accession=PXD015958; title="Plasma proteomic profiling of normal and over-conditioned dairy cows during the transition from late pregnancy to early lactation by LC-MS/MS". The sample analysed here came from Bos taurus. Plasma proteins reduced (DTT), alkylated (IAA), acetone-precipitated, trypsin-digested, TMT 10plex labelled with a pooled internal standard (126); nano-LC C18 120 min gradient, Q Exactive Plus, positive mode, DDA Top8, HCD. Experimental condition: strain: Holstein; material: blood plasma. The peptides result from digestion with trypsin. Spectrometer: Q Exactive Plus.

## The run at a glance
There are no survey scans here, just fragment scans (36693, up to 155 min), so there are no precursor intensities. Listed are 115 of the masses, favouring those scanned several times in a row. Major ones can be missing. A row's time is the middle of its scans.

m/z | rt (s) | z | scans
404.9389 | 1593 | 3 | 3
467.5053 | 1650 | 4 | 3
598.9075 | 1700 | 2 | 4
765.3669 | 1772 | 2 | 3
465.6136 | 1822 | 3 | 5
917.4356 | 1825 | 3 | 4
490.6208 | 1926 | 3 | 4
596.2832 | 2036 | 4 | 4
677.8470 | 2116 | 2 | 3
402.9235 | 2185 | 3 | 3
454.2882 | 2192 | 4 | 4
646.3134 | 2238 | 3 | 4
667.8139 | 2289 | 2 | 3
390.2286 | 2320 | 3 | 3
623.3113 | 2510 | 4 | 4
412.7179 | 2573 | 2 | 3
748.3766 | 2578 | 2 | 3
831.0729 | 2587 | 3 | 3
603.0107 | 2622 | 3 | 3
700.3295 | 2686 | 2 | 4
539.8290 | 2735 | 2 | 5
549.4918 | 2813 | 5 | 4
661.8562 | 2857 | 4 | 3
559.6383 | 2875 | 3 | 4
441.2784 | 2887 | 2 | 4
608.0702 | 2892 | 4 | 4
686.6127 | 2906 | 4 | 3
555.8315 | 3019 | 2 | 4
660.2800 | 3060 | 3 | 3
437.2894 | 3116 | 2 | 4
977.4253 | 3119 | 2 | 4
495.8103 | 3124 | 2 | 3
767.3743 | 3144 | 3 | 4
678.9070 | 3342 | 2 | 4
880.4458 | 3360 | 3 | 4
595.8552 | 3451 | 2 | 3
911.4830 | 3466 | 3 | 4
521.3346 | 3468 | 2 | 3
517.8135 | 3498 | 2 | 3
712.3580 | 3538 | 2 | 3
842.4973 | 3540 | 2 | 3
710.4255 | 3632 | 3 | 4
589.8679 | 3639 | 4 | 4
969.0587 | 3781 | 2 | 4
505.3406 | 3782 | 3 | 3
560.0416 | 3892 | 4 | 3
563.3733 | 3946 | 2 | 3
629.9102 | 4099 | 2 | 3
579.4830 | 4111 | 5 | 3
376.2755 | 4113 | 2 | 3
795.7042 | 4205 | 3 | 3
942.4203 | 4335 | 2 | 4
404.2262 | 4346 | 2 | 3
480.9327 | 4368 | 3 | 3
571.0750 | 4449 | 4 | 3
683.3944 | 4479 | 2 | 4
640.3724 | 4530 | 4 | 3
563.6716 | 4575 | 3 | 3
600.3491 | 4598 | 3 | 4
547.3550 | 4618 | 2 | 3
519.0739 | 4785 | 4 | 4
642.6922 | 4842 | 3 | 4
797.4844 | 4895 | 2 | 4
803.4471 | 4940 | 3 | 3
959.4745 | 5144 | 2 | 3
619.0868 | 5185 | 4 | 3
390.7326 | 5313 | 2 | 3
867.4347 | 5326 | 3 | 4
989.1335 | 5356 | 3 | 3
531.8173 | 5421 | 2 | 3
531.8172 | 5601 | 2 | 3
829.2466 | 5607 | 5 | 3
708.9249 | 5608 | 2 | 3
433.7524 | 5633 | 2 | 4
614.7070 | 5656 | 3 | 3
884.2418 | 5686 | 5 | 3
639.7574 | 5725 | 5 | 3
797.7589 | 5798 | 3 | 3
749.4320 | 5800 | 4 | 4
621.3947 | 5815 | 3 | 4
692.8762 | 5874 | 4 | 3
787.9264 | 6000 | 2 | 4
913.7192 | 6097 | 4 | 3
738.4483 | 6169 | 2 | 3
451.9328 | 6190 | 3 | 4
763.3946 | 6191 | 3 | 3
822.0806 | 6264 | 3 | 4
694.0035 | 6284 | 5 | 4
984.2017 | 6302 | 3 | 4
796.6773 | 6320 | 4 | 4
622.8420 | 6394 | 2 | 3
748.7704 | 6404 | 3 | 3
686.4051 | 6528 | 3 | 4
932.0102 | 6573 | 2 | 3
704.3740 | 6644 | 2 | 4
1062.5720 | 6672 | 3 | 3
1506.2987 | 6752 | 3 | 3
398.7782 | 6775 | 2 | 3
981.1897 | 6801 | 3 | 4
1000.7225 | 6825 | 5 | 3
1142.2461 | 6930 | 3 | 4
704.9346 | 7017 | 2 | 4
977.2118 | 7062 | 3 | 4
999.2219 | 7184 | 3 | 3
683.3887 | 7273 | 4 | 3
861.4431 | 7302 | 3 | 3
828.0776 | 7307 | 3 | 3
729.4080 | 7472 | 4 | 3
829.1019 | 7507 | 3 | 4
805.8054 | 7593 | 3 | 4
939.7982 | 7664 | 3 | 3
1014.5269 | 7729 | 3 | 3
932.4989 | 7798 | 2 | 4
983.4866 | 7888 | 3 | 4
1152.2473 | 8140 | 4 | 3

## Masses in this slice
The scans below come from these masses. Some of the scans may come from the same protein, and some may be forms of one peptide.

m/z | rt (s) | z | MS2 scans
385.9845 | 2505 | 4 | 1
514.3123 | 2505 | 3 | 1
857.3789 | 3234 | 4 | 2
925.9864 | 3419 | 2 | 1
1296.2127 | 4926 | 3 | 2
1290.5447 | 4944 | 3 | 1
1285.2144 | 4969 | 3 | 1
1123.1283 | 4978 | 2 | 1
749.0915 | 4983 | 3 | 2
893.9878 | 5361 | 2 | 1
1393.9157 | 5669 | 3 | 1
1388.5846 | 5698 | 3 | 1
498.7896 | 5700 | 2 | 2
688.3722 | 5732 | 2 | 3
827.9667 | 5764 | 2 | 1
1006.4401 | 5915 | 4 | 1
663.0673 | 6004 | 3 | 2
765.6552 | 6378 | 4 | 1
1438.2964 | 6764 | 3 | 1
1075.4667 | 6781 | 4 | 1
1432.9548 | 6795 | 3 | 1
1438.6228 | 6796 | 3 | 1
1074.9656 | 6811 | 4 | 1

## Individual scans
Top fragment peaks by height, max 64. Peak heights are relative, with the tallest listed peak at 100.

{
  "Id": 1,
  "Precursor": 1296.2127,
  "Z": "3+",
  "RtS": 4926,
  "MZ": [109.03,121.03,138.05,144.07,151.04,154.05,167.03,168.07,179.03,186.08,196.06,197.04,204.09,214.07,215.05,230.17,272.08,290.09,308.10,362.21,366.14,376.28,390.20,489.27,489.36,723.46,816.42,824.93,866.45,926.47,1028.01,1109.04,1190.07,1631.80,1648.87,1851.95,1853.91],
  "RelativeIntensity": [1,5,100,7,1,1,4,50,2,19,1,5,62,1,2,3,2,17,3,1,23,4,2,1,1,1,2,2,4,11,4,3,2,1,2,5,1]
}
Peak labels:
- 138.05: ox HexNAc fragment
- 144.07: ox HexNAc fragment
- 168.07: ox HexNAc-2H2O
- 186.08: ox HexNAc-H2O
- 204.09: ox HexNAc
- 230.17: whole tag
- 290.09: ox NeuGc-H2O
- 308.10: ox NeuGc
- 362.21: a1
- 366.14: ox HexHexNAc
- 376.28: y1
- 390.20: b1
- 489.27: b2
- 489.36: y2
- 723.46: y4
- 824.93: Y0 2+
- 926.47: Y1 2+
- 1028.01: Y2 2+
- 1109.04: Y3 2+
- 1190.07: Y4 2+
- 1648.87: Y0
- 1851.95: Y1
Call: [TMT6plex]-C[Carbamidomethyl]VYN[Glycan:HexNAc4Hex5NeuGc2]C[Carbamidomethyl]SFIK[TMT6plex] picked at isotope +1
Assignment confidence: 90%
Protein: Alpha-1-acid glycoprotein (ORM1, Q3SZR3)

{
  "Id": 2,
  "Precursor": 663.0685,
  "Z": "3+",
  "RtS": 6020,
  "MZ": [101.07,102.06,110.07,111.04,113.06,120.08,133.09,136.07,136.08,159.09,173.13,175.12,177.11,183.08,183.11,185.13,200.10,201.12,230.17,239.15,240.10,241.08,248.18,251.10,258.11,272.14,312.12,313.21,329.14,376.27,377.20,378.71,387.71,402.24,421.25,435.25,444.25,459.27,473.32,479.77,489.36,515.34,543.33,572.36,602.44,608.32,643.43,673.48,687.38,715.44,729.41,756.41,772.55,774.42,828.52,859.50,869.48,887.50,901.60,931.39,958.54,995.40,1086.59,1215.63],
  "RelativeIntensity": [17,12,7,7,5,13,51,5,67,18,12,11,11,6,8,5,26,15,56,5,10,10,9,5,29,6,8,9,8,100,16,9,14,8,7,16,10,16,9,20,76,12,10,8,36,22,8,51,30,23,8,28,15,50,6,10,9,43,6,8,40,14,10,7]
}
Peak labels:
- 101.07: immonium Q
- 102.06: immonium E
- 173.13: SL-CO internal
- 183.11: SL-H2O internal
- 185.13: LA internal
- 200.10: AQ internal
- 201.12: SL internal
- 230.17: whole tag
- 240.10: QE-H2O internal
- 258.11: QE internal
- 329.14: AQE internal
- 376.27: y1
- 459.27: b2
- 489.36: y2
- 572.36: b3
- 602.44: y3
- 673.48: y4
- 687.38: b4
- 756.41: b5-H2O
- 772.55: y5
- 774.42: b5
- 859.50: a6
- 869.48: b6-H2O
- 887.50: b6
- 901.60: y6
- 958.54: b7
- 1086.59: b8
- 1215.63: b9
Call: [TMT6plex]-TQLDSLAQEVALLK[TMT6plex]
Assignment confidence: 99%
Protein: Tetranectin (CLEC3B, Q2KIS7)

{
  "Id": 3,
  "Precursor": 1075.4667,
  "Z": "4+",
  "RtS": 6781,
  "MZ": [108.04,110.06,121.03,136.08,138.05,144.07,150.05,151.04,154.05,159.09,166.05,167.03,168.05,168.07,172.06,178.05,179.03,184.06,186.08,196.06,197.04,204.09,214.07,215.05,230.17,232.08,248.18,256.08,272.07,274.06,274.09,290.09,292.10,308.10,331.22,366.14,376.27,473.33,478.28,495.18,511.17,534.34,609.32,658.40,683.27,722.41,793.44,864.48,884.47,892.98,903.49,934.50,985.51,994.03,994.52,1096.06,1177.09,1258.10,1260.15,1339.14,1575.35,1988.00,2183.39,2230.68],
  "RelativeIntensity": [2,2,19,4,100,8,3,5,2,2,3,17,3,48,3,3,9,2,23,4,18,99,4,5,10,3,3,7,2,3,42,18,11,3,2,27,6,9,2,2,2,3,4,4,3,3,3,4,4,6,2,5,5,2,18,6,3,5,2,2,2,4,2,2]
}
Peak labels:
- 138.05: ox HexNAc fragment
- 144.07: ox HexNAc fragment
- 159.09: immonium W
- 168.07: ox HexNAc-2H2O
- 186.08: ox HexNAc-H2O
- 204.09: ox HexNAc
- 230.17: whole tag
- 274.09: ox NeuAc-H2O
- 290.09: ox NeuGc-H2O
- 292.10: ox NeuAc
- 308.10: ox NeuGc
- 331.22: b1
- 366.14: ox HexHexNAc
- 376.27: y1
- 478.28: b2
- 534.34: y3
- 609.32: b3
- 722.41: b4
- 793.44: b5
- 864.48: b6
- 892.98: Y0 2+
- 903.49: y6-H2O
- 994.52: Y1 2+
- 1096.06: Y2 2+
- 1177.09: Y3 2+
- 1258.10: Y4 2+
- 1339.14: Y5 2+
Call: [TMT6plex]-TFMLAASWN[Glycan:HexNAc4Hex5NeuAc2NeuGc1]GTK[TMT6plex] picked at isotope +2
Assignment confidence: 90%
Protein: Alpha-1-acid glycoprotein (ORM1, Q3SZR3)

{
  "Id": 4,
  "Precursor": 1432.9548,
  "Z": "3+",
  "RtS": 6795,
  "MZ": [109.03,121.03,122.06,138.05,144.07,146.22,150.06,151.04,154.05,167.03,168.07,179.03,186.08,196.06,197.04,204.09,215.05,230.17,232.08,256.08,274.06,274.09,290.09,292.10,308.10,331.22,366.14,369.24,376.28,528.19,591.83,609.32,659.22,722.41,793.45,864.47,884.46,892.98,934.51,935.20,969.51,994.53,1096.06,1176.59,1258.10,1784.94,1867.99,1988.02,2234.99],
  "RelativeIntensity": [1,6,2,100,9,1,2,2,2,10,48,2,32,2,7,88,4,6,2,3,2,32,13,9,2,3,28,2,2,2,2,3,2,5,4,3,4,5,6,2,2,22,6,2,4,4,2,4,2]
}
Peak labels:
- 138.05: ox HexNAc fragment
- 144.07: ox HexNAc fragment
- 168.07: ox HexNAc-2H2O
- 186.08: ox HexNAc-H2O
- 204.09: ox HexNAc
- 230.17: whole tag
- 274.09: ox NeuAc-H2O
- 290.09: ox NeuGc-H2O
- 292.10: ox NeuAc
- 308.10: ox NeuGc
- 331.22: b1
- 366.14: ox HexHexNAc
- 376.28: y1
- 528.19: ox Hex2HexNAc
- 609.32: b3
- 722.41: b4
- 793.45: b5
- 864.47: b6
- 892.98: Y0 2+
- 994.53: Y1 2+
- 1096.06: Y2 2+
- 1258.10: Y4 2+
Call: [TMT6plex]-TFMLAASWN[Glycan:HexNAc4Hex5NeuAc2NeuGc1]GTK[TMT6plex]
Assignment confidence: 90%
Protein: Alpha-1-acid glycoprotein (ORM1, Q3SZR3)

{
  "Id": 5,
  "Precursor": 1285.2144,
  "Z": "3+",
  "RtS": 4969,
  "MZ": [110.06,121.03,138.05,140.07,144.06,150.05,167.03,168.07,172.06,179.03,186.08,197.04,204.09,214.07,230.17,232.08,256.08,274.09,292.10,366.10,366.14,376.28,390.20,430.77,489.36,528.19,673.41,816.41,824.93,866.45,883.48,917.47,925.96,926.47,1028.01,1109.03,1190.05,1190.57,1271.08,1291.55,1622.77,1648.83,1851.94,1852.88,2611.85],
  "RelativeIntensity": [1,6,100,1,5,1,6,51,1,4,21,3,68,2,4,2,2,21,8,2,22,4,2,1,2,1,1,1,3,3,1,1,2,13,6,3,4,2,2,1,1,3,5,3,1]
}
Peak labels:
- 138.05: ox HexNAc fragment
- 144.06: ox HexNAc fragment
- 168.07: ox HexNAc-2H2O
- 186.08: ox HexNAc-H2O
- 204.09: ox HexNAc
- 230.17: whole tag
- 274.09: ox NeuAc-H2O
- 292.10: ox NeuAc
- 366.14: ox HexHexNAc
- 376.28: y1
- 390.20: b1
- 489.36: y2
- 528.19: ox Hex2HexNAc
- 824.93: Y0 2+
- 883.48: y5
- 926.47: Y1 2+
- 1028.01: Y2 2+
- 1109.03: Y3 2+
- 1190.05: Y4 2+
- 1271.08: Y5 2+
- 1648.83: Y0
- 1851.94: Y1
Call: [TMT6plex]-C[Carbamidomethyl]VYN[Glycan:HexNAc4Hex5NeuAc2]C[Carbamidomethyl]SFIK[TMT6plex]
Assignment confidence: 90%
Protein: Alpha-1-acid glycoprotein (ORM1, Q3SZR3)

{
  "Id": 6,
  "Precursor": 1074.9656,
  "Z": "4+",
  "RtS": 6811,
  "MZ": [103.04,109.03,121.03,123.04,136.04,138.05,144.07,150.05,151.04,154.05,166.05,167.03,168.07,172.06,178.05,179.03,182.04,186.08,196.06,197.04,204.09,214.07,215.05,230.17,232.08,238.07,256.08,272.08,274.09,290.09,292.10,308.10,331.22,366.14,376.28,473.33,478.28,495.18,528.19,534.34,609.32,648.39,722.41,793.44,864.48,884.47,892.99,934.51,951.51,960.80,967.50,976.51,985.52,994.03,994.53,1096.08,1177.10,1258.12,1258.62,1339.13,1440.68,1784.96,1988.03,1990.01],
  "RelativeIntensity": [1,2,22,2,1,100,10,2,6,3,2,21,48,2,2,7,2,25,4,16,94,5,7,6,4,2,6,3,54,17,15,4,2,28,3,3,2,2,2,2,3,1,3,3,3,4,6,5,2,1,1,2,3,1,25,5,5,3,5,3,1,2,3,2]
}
Peak labels:
- 138.05: ox HexNAc fragment
- 144.07: ox HexNAc fragment
- 168.07: ox HexNAc-2H2O
- 186.08: ox HexNAc-H2O
- 204.09: ox HexNAc
- 230.17: whole tag
- 274.09: ox NeuAc-H2O
- 290.09: ox NeuGc-H2O
- 292.10: ox NeuAc
- 308.10: ox NeuGc
- 331.22: b1
- 366.14: ox HexHexNAc
- 376.28: y1
- 478.28: b2
- 528.19: ox Hex2HexNAc
- 534.34: y3
- 609.32: b3
- 648.39: y4
- 722.41: b4
- 793.44: b5
- 864.48: b6
- 892.99: Y0 2+
- 951.51: b7
- 994.53: Y1 2+
- 1096.08: Y2 2+
- 1177.10: Y3 2+
- 1258.12: Y4 2+
- 1258.62: Y4 2+ isotope
- 1339.13: Y5 2+
- 1784.96: Y0
- 1988.03: Y1
Call: [TMT6plex]-TFMLAASWN[Glycan:HexNAc4Hex5NeuAc2NeuGc1]GTK[TMT6plex]
Assignment confidence: 90%
Protein: Alpha-1-acid glycoprotein (ORM1, Q3SZR3)

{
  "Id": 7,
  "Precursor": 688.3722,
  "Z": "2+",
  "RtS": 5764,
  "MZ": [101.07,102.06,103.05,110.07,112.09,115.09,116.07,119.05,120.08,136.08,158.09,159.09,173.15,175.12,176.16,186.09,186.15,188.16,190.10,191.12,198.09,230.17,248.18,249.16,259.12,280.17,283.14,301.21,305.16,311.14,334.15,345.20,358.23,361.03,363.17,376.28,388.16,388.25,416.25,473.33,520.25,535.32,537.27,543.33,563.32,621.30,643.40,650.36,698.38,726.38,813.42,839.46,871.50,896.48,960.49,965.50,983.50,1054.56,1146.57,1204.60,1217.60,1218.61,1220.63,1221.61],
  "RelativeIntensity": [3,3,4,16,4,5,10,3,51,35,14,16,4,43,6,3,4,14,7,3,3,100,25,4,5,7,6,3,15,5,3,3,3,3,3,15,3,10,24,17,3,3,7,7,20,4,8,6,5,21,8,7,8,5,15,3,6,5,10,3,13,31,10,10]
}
Peak labels:
- 112.09: immonium R-NH3
- 120.08: immonium F
- 136.08: immonium Y
- 158.09: y1-NH3
- 159.09: immonium W
- 175.12: y1
- 230.17: whole tag
- 283.14: FY-CO internal
- 305.16: y2-NH3
- 311.14: FY internal
- 363.17: GSAF internal
- 388.25: a1
- 416.25: b1
- 520.25: y5-NH3
- 535.32: a2
- 537.27: y5
- 563.32: b2
- 650.36: y6
- 698.38: a3
- 726.38: b3
- 813.42: y7
- 839.46: b4
- 896.48: b5
- 960.49: y8
- 965.50: b6-H2O
- 983.50: b6
- 1054.56: b7
Call: [TMT6plex]-WFYIGSAFR
Assignment confidence: 99%
Protein: Alpha-1-acid glycoprotein (ORM1, Q3SZR3)

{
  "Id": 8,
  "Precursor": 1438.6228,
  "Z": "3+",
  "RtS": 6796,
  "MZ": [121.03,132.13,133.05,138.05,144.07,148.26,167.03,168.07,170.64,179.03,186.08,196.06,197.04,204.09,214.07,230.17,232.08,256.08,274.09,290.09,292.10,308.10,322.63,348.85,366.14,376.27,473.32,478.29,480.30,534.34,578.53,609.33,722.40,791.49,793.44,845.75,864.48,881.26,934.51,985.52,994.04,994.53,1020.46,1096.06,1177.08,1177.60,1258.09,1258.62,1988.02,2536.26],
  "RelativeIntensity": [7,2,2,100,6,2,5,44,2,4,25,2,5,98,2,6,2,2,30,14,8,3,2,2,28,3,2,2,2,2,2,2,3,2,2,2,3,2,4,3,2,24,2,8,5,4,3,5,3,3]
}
Peak labels:
- 138.05: ox HexNAc fragment
- 144.07: ox HexNAc fragment
- 168.07: ox HexNAc-2H2O
- 186.08: ox HexNAc-H2O
- 204.09: ox HexNAc
- 230.17: whole tag
- 274.09: ox NeuAc-H2O
- 290.09: ox NeuGc-H2O
- 292.10: ox NeuAc
- 308.10: ox NeuGc
- 366.14: ox HexHexNAc
- 376.27: y1
- 534.34: y3
- 609.33: b3
- 722.40: b4
- 793.44: b5
- 864.48: b6
- 994.53: Y1 2+
- 1096.06: Y2 2+
- 1177.08: Y3 2+
Call: [TMT6plex]-TFMLAASWN[Glycan:HexNAc4Hex5NeuAc1NeuGc2]GTK[TMT6plex] picked at isotope +1
Assignment confidence: 90%
Protein: Alpha-1-acid glycoprotein (ORM1, Q3SZR3)

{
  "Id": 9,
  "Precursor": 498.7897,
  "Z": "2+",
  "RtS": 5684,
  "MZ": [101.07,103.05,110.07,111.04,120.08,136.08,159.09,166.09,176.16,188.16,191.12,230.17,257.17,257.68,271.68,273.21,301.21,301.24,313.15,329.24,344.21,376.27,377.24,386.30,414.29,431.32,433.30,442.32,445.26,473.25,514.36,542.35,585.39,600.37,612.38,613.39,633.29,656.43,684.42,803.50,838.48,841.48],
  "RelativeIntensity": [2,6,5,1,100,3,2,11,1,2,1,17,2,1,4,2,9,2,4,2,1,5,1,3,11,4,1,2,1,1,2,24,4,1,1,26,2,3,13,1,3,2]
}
Peak labels:
- 101.07: immonium Q
- 120.08: immonium F
- 166.09: y1
- 230.17: whole tag
- 273.21: a1
- 301.21: b1
- 313.15: y2
- 386.30: a2
- 414.29: b2
- 514.36: a3
- 542.35: b3
- 585.39: a4
- 613.39: b4
- 656.43: a5
- 684.42: b5
Call: [TMT6plex]-AIQAAFF
Assignment confidence: 98%
Protein: Alpha-1-acid glycoprotein (ORM1, Q3SZR3)

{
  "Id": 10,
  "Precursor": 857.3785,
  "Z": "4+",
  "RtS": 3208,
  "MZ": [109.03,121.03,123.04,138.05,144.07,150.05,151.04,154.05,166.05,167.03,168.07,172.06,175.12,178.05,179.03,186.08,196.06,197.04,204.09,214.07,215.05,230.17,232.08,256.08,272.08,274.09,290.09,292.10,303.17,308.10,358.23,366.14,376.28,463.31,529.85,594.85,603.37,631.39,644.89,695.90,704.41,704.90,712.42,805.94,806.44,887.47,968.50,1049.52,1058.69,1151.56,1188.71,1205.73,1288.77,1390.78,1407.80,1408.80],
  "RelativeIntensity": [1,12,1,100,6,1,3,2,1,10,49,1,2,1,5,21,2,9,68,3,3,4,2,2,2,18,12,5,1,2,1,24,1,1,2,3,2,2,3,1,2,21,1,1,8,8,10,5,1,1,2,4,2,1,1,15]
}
Peak labels:
- 138.05: ox HexNAc fragment
- 144.07: ox HexNAc fragment
- 168.07: ox HexNAc-2H2O
- 186.08: ox HexNAc-H2O
- 204.09: ox HexNAc
- 230.17: whole tag
- 274.09: ox NeuAc-H2O
- 290.09: ox NeuGc-H2O
- 292.10: ox NeuAc
- 308.10: ox NeuGc
- 358.23: b1
- 366.14: ox HexHexNAc
- 376.28: y1
- 463.31: y2
- 603.37: Y0 2+
- 704.90: Y1 2+
- 806.44: Y2 2+
- 887.47: Y3 2+
- 968.50: Y4 2+
- 1049.52: Y5 2+
- 1205.73: Y0
- 1408.80: Y1
Call: [TMT6plex]-QN[Glycan:HexNAc4Hex5NeuAc1NeuGc1]GTLSK[TMT6plex]
Assignment confidence: 90%
Protein: Alpha-1-acid glycoprotein (ORM1, Q3SZR3)

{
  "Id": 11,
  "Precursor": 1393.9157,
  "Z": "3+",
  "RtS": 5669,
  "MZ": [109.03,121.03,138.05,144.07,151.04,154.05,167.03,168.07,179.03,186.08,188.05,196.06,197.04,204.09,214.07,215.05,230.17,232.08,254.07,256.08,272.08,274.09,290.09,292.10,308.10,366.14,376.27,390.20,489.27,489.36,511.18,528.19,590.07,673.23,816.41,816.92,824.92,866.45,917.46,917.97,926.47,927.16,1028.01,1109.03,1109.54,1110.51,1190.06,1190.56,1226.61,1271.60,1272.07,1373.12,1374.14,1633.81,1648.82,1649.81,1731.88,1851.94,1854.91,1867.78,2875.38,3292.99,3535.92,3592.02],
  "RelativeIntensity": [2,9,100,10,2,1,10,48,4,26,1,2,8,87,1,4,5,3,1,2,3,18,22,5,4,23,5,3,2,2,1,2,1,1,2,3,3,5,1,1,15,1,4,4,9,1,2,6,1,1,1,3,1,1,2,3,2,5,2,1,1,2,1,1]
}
Peak labels:
- 138.05: ox HexNAc fragment
- 144.07: ox HexNAc fragment
- 168.07: ox HexNAc-2H2O
- 186.08: ox HexNAc-H2O
- 204.09: ox HexNAc
- 230.17: whole tag
- 274.09: ox NeuAc-H2O
- 292.10: ox NeuAc
- 366.14: ox HexHexNAc
- 376.27: y1
- 390.20: b1
- 489.27: b2
- 489.36: y2
- 528.19: ox Hex2HexNAc
- 824.92: Y0 2+
- 866.45: y5-NH3
- 926.47: Y1 2+
- 1028.01: Y2 2+
- 1109.03: Y3 2+
- 1109.54: Y3 2+ isotope
- 1190.06: Y4 2+
- 1190.56: Y4 2+ isotope
- 1851.94: Y1
Call: [TMT6plex]-C[Carbamidomethyl]VYNC[Carbamidomethyl]SFIK[TMT6plex] with an N-glycan of about 2530 Da, composition not settled, taking the precursor as the M+1 isotope peak
Assignment confidence: 90%
Protein: Alpha-1-acid glycoprotein (ORM1, Q3SZR3)

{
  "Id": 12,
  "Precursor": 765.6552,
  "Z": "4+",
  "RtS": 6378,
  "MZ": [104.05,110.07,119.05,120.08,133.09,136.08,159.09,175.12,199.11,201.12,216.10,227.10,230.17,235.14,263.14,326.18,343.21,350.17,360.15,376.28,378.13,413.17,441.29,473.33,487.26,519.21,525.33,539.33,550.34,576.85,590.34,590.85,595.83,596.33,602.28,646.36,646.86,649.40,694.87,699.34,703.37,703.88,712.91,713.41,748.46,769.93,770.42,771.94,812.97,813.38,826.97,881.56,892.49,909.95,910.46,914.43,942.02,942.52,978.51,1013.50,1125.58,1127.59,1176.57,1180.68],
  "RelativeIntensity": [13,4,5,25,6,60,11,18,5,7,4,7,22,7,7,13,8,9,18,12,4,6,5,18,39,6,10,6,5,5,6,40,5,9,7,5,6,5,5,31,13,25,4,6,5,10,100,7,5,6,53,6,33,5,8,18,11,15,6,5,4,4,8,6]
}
Peak labels: none
Call: no confident match
A peptide near this m/z would explain some peaks: [TMT6plex]-FFK[TMT6plex]PAMPFDLMVYVTNPDGSPAR (4+), giving y1 175.12, y3 343.21, y5 487.26, y7 699.34, y8 813.38, y9 914.43, y10 1013.50

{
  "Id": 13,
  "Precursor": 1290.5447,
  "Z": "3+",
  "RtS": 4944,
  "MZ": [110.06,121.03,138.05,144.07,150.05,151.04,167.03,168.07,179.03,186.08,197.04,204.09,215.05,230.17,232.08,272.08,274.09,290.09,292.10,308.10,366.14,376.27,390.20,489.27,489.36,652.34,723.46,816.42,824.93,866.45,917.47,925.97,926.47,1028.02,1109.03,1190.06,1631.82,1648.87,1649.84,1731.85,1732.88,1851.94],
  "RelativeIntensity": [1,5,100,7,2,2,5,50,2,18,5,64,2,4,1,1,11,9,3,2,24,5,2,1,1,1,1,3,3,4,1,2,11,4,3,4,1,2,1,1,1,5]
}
Peak labels:
- 138.05: ox HexNAc fragment
- 144.07: ox HexNAc fragment
- 168.07: ox HexNAc-2H2O
- 186.08: ox HexNAc-H2O
- 204.09: ox HexNAc
- 230.17: whole tag
- 274.09: ox NeuAc-H2O
- 290.09: ox NeuGc-H2O
- 292.10: ox NeuAc
- 308.10: ox NeuGc
- 366.14: ox HexHexNAc
- 376.27: y1
- 390.20: b1
- 489.27: b2
- 489.36: y2
- 652.34: b3
- 723.46: y4
- 824.93: Y0 2+
- 926.47: Y1 2+
- 1028.02: Y2 2+
- 1109.03: Y3 2+
- 1190.06: Y4 2+
- 1648.87: Y0
- 1851.94: Y1
Call: [TMT6plex]-C[Carbamidomethyl]VYN[Glycan:HexNAc4Hex5NeuAc1NeuGc1]C[Carbamidomethyl]SFIK[TMT6plex]
Assignment confidence: 90%
Protein: Alpha-1-acid glycoprotein (ORM1, Q3SZR3)

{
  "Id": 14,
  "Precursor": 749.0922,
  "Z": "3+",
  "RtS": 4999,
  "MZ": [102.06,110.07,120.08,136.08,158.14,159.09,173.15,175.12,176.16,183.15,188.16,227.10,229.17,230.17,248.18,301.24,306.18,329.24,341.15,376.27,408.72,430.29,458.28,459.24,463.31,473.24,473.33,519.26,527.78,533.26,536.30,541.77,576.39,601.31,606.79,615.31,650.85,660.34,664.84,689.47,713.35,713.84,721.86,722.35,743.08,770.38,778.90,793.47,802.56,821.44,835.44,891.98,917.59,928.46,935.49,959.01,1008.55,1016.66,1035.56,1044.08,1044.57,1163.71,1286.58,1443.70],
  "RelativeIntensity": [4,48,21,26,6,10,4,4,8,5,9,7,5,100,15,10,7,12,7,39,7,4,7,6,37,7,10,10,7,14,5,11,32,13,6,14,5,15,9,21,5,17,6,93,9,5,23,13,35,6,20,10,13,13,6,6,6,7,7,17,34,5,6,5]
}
Peak labels:
- 102.06: immonium E
- 110.07: immonium H
- 120.08: immonium F
- 230.17: whole tag
- 301.24: a1
- 329.24: b1
- 376.27: y1
- 408.72: b5 2+
- 430.29: a2
- 458.28: b2
- 463.31: y2
- 473.24: b6 2+
- 533.26: b7-NH3 2+
- 541.77: b7 2+
- 576.39: y3
- 606.79: b8-NH3 2+
- 615.31: b8 2+
- 660.34: b4
- 664.84: b9 2+
- 689.47: y4
- 713.35: b10-H2O 2+
- 713.84: b10-NH3 2+
- 722.35: b10 2+
- 743.08: parent-H2O 3+
- 770.38: b11-NH3 2+
- 778.90: b11 2+
- 793.47: y11 2+
- 802.56: y5
- 835.44: b12 2+
- 891.98: b13 2+
- 917.59: y6
- 928.46: b6-NH3
- 935.49: b14 2+
- 959.01: y14 2+
- 1016.66: y7
- 1163.71: y8
- 1443.70: b10
Call: [TMT6plex]-VESDREHFVDLLLSK[TMT6plex]
Assignment confidence: 99%
Protein: Alpha-1-acid glycoprotein (ORM1, Q3SZR3)

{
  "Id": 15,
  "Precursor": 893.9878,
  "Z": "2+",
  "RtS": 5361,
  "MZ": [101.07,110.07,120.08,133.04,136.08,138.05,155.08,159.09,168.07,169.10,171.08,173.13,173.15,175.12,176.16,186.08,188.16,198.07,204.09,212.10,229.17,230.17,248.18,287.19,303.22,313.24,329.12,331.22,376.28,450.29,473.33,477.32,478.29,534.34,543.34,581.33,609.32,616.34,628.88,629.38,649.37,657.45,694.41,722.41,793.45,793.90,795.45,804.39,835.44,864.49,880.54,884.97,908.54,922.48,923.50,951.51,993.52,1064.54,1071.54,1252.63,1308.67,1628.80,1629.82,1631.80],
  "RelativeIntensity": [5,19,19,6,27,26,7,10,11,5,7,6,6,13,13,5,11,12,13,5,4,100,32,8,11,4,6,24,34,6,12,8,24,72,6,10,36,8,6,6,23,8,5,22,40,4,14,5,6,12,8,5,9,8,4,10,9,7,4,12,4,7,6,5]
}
Peak labels:
- 120.08: immonium F
- 159.09: immonium W
- 230.17: whole tag
- 303.22: a1
- 331.22: b1
- 376.28: y1
- 450.29: a2
- 477.32: y2
- 478.29: b2
- 534.34: y3
- 581.33: a3
- 609.32: b3
- 649.37: y4
- 694.41: a4
- 722.41: b4
- 793.45: b5
- 835.44: y5
- 864.49: b6
- 884.97: parent-NH3 2+
- 922.48: y6
- 951.51: b7
- 993.52: y7
- 1064.54: y8
- 1252.63: b9
- 1308.67: y10
Call: [TMT6plex]-TFMLAASWN[Deamidated]GTK[TMT6plex] picked at isotope +1
Assignment confidence: 90%
Protein: Alpha-1-acid glycoprotein (ORM1, Q3SZR3)

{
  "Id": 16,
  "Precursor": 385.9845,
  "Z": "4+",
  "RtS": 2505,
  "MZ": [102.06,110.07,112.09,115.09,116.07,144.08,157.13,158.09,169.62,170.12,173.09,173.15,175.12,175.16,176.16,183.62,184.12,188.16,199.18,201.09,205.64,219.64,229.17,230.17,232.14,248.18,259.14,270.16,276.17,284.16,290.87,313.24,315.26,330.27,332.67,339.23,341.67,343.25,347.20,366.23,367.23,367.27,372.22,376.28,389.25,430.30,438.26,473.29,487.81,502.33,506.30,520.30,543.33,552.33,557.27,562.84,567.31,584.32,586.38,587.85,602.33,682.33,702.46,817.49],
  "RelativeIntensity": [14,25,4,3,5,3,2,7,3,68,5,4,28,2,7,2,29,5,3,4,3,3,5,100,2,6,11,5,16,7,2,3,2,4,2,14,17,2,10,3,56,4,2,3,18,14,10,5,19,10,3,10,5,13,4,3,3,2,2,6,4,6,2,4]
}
Peak labels:
- 102.06: immonium E
- 110.07: immonium H
- 112.09: immonium R-NH3
- 158.09: y1-NH3
- 173.09: AE-CO internal
- 175.12: y1
- 184.12: b1 2+
- 201.09: AE internal
- 219.64: b2 2+
- 230.17: whole tag
- 259.14: y2-NH3
- 276.17: y2
- 284.16: b3 2+
- 332.67: b4-H2O 2+
- 339.23: a1
- 341.67: b4 2+
- 347.20: b5 3+
- 367.23: b1
- 372.22: y3-NH3
- 389.25: y3
- 430.30: y5 2+
- 438.26: b2
- 473.29: DK[TMT6plex] internal
- 487.81: y6 2+
- 502.33: y4
- 520.30: b5 2+
- 543.33: y7-H2O 2+
- 552.33: y7 2+
- 567.31: b3
- 584.32: EDK[TMT6plex]-H2O internal
- 586.38: DK[TMT6plex]L internal
- 587.85: y8 2+
- 602.33: EDK[TMT6plex] internal
- 682.33: b4
Call: [TMT6plex]-HAEDK[TMT6plex]LITR
Assignment confidence: 99%
Protein: Alpha-1-acid glycoprotein (ORM1, Q3SZR3)

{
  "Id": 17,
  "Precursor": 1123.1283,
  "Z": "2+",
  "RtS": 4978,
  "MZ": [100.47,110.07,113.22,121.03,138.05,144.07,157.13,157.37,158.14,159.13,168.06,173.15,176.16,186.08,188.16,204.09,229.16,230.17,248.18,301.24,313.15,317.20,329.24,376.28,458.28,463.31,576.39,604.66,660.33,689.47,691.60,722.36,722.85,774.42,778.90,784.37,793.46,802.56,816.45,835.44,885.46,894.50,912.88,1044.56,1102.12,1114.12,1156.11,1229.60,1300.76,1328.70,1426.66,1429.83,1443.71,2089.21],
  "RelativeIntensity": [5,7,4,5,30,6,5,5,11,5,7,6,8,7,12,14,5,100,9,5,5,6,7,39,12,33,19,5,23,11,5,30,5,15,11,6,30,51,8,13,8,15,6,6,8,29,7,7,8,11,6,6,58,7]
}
Same neutral mass as scan 14, at another charge and at about the same time. Shared peaks include that scan's b11 2+, b12 2+, y1, y2, y3, y4, y5 and y11 2+.
Peak labels:
- 110.07: immonium H
- 230.17: whole tag
- 301.24: a1
- 329.24: b1
- 376.28: y1
- 458.28: b2
- 463.31: y2
- 576.39: y3
- 660.33: b4
- 689.47: y4
- 722.36: b10 2+
- 778.90: b11 2+
- 793.46: y11 2+
- 802.56: y5
- 816.45: b5
- 835.44: b12 2+
- 894.50: y13 2+
- 1114.12: parent-H2O 2+
- 1229.60: b8
- 1300.76: y9
- 1328.70: b9
- 1426.66: b10-NH3
- 1429.83: y10
- 1443.71: b10
Call: [TMT6plex]-VESDREHFVDLLLSK[TMT6plex]
Assignment confidence: 99%
Protein: Alpha-1-acid glycoprotein (ORM1, Q3SZR3)

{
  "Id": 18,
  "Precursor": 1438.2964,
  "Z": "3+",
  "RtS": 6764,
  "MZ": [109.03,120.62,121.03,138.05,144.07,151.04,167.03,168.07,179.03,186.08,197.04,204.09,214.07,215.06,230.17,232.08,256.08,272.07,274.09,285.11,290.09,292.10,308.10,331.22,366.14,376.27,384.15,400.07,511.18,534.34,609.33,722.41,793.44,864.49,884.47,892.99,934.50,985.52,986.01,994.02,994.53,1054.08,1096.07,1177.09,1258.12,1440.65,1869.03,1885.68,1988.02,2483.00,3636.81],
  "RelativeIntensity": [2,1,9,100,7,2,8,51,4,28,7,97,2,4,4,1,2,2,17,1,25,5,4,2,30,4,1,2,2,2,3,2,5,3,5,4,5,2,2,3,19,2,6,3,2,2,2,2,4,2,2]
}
Peak labels:
- 138.05: ox HexNAc fragment
- 144.07: ox HexNAc fragment
- 168.07: ox HexNAc-2H2O
- 186.08: ox HexNAc-H2O
- 204.09: ox HexNAc
- 230.17: whole tag
- 274.09: ox NeuAc-H2O
- 290.09: ox NeuGc-H2O
- 292.10: ox NeuAc
- 308.10: ox NeuGc
- 331.22: b1
- 366.14: ox HexHexNAc
- 376.27: y1
- 534.34: y3
- 609.33: b3
- 722.41: b4
- 793.44: b5
- 864.49: b6
- 892.99: Y0 2+
- 994.53: Y1 2+
- 1096.07: Y2 2+
- 1177.09: Y3 2+
- 1258.12: Y4 2+
Call: [TMT6plex]-TFMLAASWNGTK[TMT6plex], glycosylated (about 2528 Da of glycan, composition uncertain)
Assignment confidence: 90%
Protein: Alpha-1-acid glycoprotein (ORM1, Q3SZR3)

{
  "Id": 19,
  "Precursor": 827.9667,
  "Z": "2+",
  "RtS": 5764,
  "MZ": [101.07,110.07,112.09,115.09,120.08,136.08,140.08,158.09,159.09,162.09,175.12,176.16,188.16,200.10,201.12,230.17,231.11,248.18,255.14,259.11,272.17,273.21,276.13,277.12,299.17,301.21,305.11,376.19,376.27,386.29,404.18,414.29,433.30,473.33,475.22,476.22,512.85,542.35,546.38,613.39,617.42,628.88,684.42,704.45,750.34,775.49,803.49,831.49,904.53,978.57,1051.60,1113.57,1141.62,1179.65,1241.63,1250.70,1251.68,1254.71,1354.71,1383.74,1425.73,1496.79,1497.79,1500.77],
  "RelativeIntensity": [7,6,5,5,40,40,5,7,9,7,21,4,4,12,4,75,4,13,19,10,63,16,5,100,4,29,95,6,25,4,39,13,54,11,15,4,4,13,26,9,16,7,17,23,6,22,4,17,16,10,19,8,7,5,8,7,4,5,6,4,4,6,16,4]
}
Against scan 9, the neutral mass is about 658.35 Da heavier. Recurring here: scan 9's b1, b2, b3, b4 and b5.
Peak labels:
- 101.07: immonium Q
- 112.09: immonium R-NH3
- 120.08: immonium F
- 136.08: immonium Y
- 158.09: y1-NH3
- 175.12: y1
- 230.17: whole tag
- 255.14: y2-NH3
- 272.17: y2
- 273.21: a1
- 301.21: b1
- 386.29: a2
- 414.29: b2
- 542.35: b3
- 613.39: b4
- 684.42: b5
- 831.49: b6
- 978.57: b7
- 1113.57: y9
- 1141.62: b8
- 1241.63: y10
- 1254.71: b9
- 1354.71: y11
- 1383.74: b10
Call: [TMT6plex]-AIQAAFFYLEPR
Assignment confidence: 90%
Protein: Alpha-1-acid glycoprotein (ORM1, Q3SZR3)

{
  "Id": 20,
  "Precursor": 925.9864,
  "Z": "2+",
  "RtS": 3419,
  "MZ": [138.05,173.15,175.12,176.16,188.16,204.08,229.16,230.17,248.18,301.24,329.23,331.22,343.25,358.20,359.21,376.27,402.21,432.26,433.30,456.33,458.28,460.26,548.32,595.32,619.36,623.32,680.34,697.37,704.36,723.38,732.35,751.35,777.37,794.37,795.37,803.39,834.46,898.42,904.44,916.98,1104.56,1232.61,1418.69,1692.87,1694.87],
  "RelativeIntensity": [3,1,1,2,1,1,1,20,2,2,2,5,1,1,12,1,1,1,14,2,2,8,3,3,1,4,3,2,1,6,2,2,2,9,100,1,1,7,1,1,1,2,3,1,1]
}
Peak labels:
- 301.24: a1
- 329.23: b1
- 376.27: y1
- 433.30: y2
- 458.28: b2
- 548.32: y3
- 619.36: y4
- 704.36: a4
- 732.35: b4
- 803.39: b5
- 834.46: y7
- 904.44: b6
- 916.98: parent-H2O 2+
- 1104.56: b8
- 1232.61: b10
- 1418.69: b12
Call: [TMT6plex]-VENC[Carbamidomethyl]ATLSGAAN[Deamidated]GK[TMT6plex]
Assignment confidence: 99%
Protein: Tetranectin (CLEC3B, Q2KIS7)

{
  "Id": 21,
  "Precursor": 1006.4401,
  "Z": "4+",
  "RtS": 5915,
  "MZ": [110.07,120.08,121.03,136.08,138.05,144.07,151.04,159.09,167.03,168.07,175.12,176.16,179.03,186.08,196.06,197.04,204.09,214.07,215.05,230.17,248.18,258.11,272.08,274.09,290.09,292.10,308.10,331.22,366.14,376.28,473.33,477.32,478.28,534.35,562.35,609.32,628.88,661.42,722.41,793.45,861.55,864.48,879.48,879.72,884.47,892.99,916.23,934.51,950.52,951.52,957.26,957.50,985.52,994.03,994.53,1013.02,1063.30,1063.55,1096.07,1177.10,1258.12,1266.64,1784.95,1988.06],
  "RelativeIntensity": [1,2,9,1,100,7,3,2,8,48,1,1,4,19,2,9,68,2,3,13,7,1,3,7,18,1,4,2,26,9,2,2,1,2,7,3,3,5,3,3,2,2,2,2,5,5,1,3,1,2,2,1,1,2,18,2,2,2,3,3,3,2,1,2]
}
Peak labels:
- 120.08: immonium F
- 138.05: ox HexNAc fragment
- 144.07: ox HexNAc fragment
- 159.09: immonium W
- 168.07: ox HexNAc-2H2O
- 186.08: ox HexNAc-H2O
- 204.09: ox HexNAc
- 230.17: whole tag
- 274.09: ox NeuAc-H2O
- 292.10: ox NeuAc
- 331.22: b1
- 366.14: ox HexHexNAc
- 376.28: y1
- 477.32: y2
- 478.28: b2
- 534.35: y3
- 609.32: b3
- 722.41: b4
- 793.45: b5
- 864.48: b6
- 892.99: Y0 2+
- 951.52: b7
- 994.53: Y1 2+
- 1096.07: Y2 2+
- 1177.10: Y3 2+
- 1258.12: Y4 2+
- 1988.06: Y1
Call: [TMT6plex]-TFMLAASWNGTK[TMT6plex] plus an N-glycan near 2238 Da; its composition is open
Assignment confidence: 90%
Protein: Alpha-1-acid glycoprotein (ORM1, Q3SZR3)

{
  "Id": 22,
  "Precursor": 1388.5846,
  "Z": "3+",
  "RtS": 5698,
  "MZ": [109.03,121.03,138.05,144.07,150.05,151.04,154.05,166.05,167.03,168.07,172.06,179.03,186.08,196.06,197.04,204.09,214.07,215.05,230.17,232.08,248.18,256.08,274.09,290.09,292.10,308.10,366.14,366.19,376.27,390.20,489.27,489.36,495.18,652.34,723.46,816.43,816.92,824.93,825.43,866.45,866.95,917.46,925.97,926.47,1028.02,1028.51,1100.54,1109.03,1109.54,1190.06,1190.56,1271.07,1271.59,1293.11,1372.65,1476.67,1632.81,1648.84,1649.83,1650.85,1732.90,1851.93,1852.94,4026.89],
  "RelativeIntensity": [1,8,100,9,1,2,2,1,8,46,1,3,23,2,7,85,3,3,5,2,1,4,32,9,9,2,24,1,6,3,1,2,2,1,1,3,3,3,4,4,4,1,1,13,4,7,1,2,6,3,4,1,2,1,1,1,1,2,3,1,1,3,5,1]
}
Peak labels:
- 138.05: ox HexNAc fragment
- 144.07: ox HexNAc fragment
- 168.07: ox HexNAc-2H2O
- 186.08: ox HexNAc-H2O
- 204.09: ox HexNAc
- 230.17: whole tag
- 366.14: ox HexHexNAc
- 376.27: y1
- 390.20: b1
- 489.27: b2
- 489.36: y2
- 652.34: b3
- 723.46: y4
- 824.93: Y0 2+
- 825.43: Y0 2+ isotope
- 926.47: Y1 2+
- 1028.02: Y2 2+
- 1028.51: Y2 2+ isotope
- 1109.03: Y3 2+
- 1109.54: Y3 2+ isotope
- 1190.06: Y4 2+
- 1190.56: Y4 2+ isotope
- 1648.84: Y0
- 1851.93: Y1
- 1852.94: Y1 isotope
Call: [TMT6plex]-C[Carbamidomethyl]VYNC[Carbamidomethyl]SFIK[TMT6plex] with an N-glycan of about 2515 Da, composition not settled
Assignment confidence: 90%
Protein: Alpha-1-acid glycoprotein (ORM1, Q3SZR3)

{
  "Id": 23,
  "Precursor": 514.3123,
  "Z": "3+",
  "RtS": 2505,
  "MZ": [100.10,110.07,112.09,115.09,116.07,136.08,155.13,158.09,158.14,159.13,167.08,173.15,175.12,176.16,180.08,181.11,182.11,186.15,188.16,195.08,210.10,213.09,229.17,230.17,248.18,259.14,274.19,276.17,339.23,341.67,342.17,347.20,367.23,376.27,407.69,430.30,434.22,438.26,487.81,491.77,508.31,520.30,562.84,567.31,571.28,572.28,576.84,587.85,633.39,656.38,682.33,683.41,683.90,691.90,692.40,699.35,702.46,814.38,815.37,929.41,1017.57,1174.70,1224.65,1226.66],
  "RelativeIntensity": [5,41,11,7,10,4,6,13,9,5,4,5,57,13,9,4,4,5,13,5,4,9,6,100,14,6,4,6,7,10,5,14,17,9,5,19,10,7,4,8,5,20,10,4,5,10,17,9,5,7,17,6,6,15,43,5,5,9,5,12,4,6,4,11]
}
Same neutral mass as scan 16, at another charge and at about the same time. Recurring here: scan 16's b4, b4 2+, b5 2+, y1, y2, y5 2+, y6 2+ and y8 2+.
Peak labels:
- 110.07: immonium H
- 112.09: immonium R-NH3
- 158.09: y1-NH3
- 175.12: y1
- 230.17: whole tag
- 259.14: y2-NH3
- 276.17: y2
- 339.23: a1
- 341.67: b4 2+
- 367.23: b1
- 430.30: y5 2+
- 438.26: b2
- 487.81: y6 2+
- 508.31: parent-H2O 3+
- 520.30: b5 2+
- 567.31: b3
- 576.84: b6 2+
- 587.85: y8 2+
- 633.39: b7 2+
- 682.33: b4
- 683.90: b8 2+
- 1174.70: y8
Call: [TMT6plex]-HAEDK[TMT6plex]LITR
Assignment confidence: 99%
Protein: Alpha-1-acid glycoprotein (ORM1, Q3SZR3)

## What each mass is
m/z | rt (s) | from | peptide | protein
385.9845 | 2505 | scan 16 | [TMT6plex]-HAEDK[TMT6plex]LITR | ORM1
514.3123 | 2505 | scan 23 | [TMT6plex]-HAEDK[TMT6plex]LITR | ORM1
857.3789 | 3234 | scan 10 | [TMT6plex]-QN[Glycan:HexNAc4Hex5NeuAc1NeuGc1]GTLSK[TMT6plex] | ORM1
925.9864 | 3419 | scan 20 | [TMT6plex]-VENC[Carbamidomethyl]ATLSGAAN[Deamidated]GK[TMT6plex] | CLEC3B
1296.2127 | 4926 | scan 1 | [TMT6plex]-C[Carbamidomethyl]VYN[Glycan:HexNAc4Hex5NeuGc2]C[Carbamidomethyl]SFIK[TMT6plex] picked at isotope +1 | ORM1
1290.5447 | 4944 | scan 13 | [TMT6plex]-C[Carbamidomethyl]VYN[Glycan:HexNAc4Hex5NeuAc1NeuGc1]C[Carbamidomethyl]SFIK[TMT6plex] | ORM1
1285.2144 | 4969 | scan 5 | [TMT6plex]-C[Carbamidomethyl]VYN[Glycan:HexNAc4Hex5NeuAc2]C[Carbamidomethyl]SFIK[TMT6plex] | ORM1
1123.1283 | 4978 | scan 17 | [TMT6plex]-VESDREHFVDLLLSK[TMT6plex] | ORM1
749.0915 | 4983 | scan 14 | [TMT6plex]-VESDREHFVDLLLSK[TMT6plex] | ORM1
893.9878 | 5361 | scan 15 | [TMT6plex]-TFMLAASWN[Deamidated]GTK[TMT6plex] picked at isotope +1 | ORM1
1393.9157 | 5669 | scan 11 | [TMT6plex]-C[Carbamidomethyl]VYNC[Carbamidomethyl]SFIK[TMT6plex] carrying about 2530 Da of N-glycan of unsettled composition, taking the precursor as the M+1 isotope peak | ORM1
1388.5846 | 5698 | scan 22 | [TMT6plex]-C[Carbamidomethyl]VYNC[Carbamidomethyl]SFIK[TMT6plex] plus an N-glycan near 2515 Da; its composition is open | ORM1
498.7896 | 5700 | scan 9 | [TMT6plex]-AIQAAFF | ORM1
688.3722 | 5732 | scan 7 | [TMT6plex]-WFYIGSAFR | ORM1
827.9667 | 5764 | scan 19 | [TMT6plex]-AIQAAFFYLEPR | ORM1
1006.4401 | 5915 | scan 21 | [TMT6plex]-TFMLAASWNGTK[TMT6plex], glycosylated (about 2238 Da of glycan, composition uncertain) | ORM1
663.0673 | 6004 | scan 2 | [TMT6plex]-TQLDSLAQEVALLK[TMT6plex] | CLEC3B
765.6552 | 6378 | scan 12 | unknown | -
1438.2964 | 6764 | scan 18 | [TMT6plex]-TFMLAASWNGTK[TMT6plex] with an N-glycan of about 2528 Da, composition not settled | ORM1
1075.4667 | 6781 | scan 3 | [TMT6plex]-TFMLAASWN[Glycan:HexNAc4Hex5NeuAc2NeuGc1]GTK[TMT6plex] picked at isotope +2 | ORM1
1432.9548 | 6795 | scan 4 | [TMT6plex]-TFMLAASWN[Glycan:HexNAc4Hex5NeuAc2NeuGc1]GTK[TMT6plex] | ORM1
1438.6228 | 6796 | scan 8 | [TMT6plex]-TFMLAASWN[Glycan:HexNAc4Hex5NeuAc1NeuGc2]GTK[TMT6plex] picked at isotope +1 | ORM1
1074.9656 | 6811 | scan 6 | [TMT6plex]-TFMLAASWN[Glycan:HexNAc4Hex5NeuAc2NeuGc1]GTK[TMT6plex] | ORM1

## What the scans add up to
- Scans 1, 3, 4, 5, 6, 7, 8, 9, 10, 11, 13, 14, 15, 16, 17, 18, 19, 21, 22 and 23: 8 peptides of Alpha-1-acid glycoprotein (ORM1, Q3SZR3). These scans cover residues 44-52, 62-82, 91-99, 103-124 and 128-139 of its 202 residues.
- Scans 2 and 20: 2 peptides of Tetranectin (CLEC3B, Q2KIS7). These scans cover residues 49-62 and 170-183 of its 202 residues.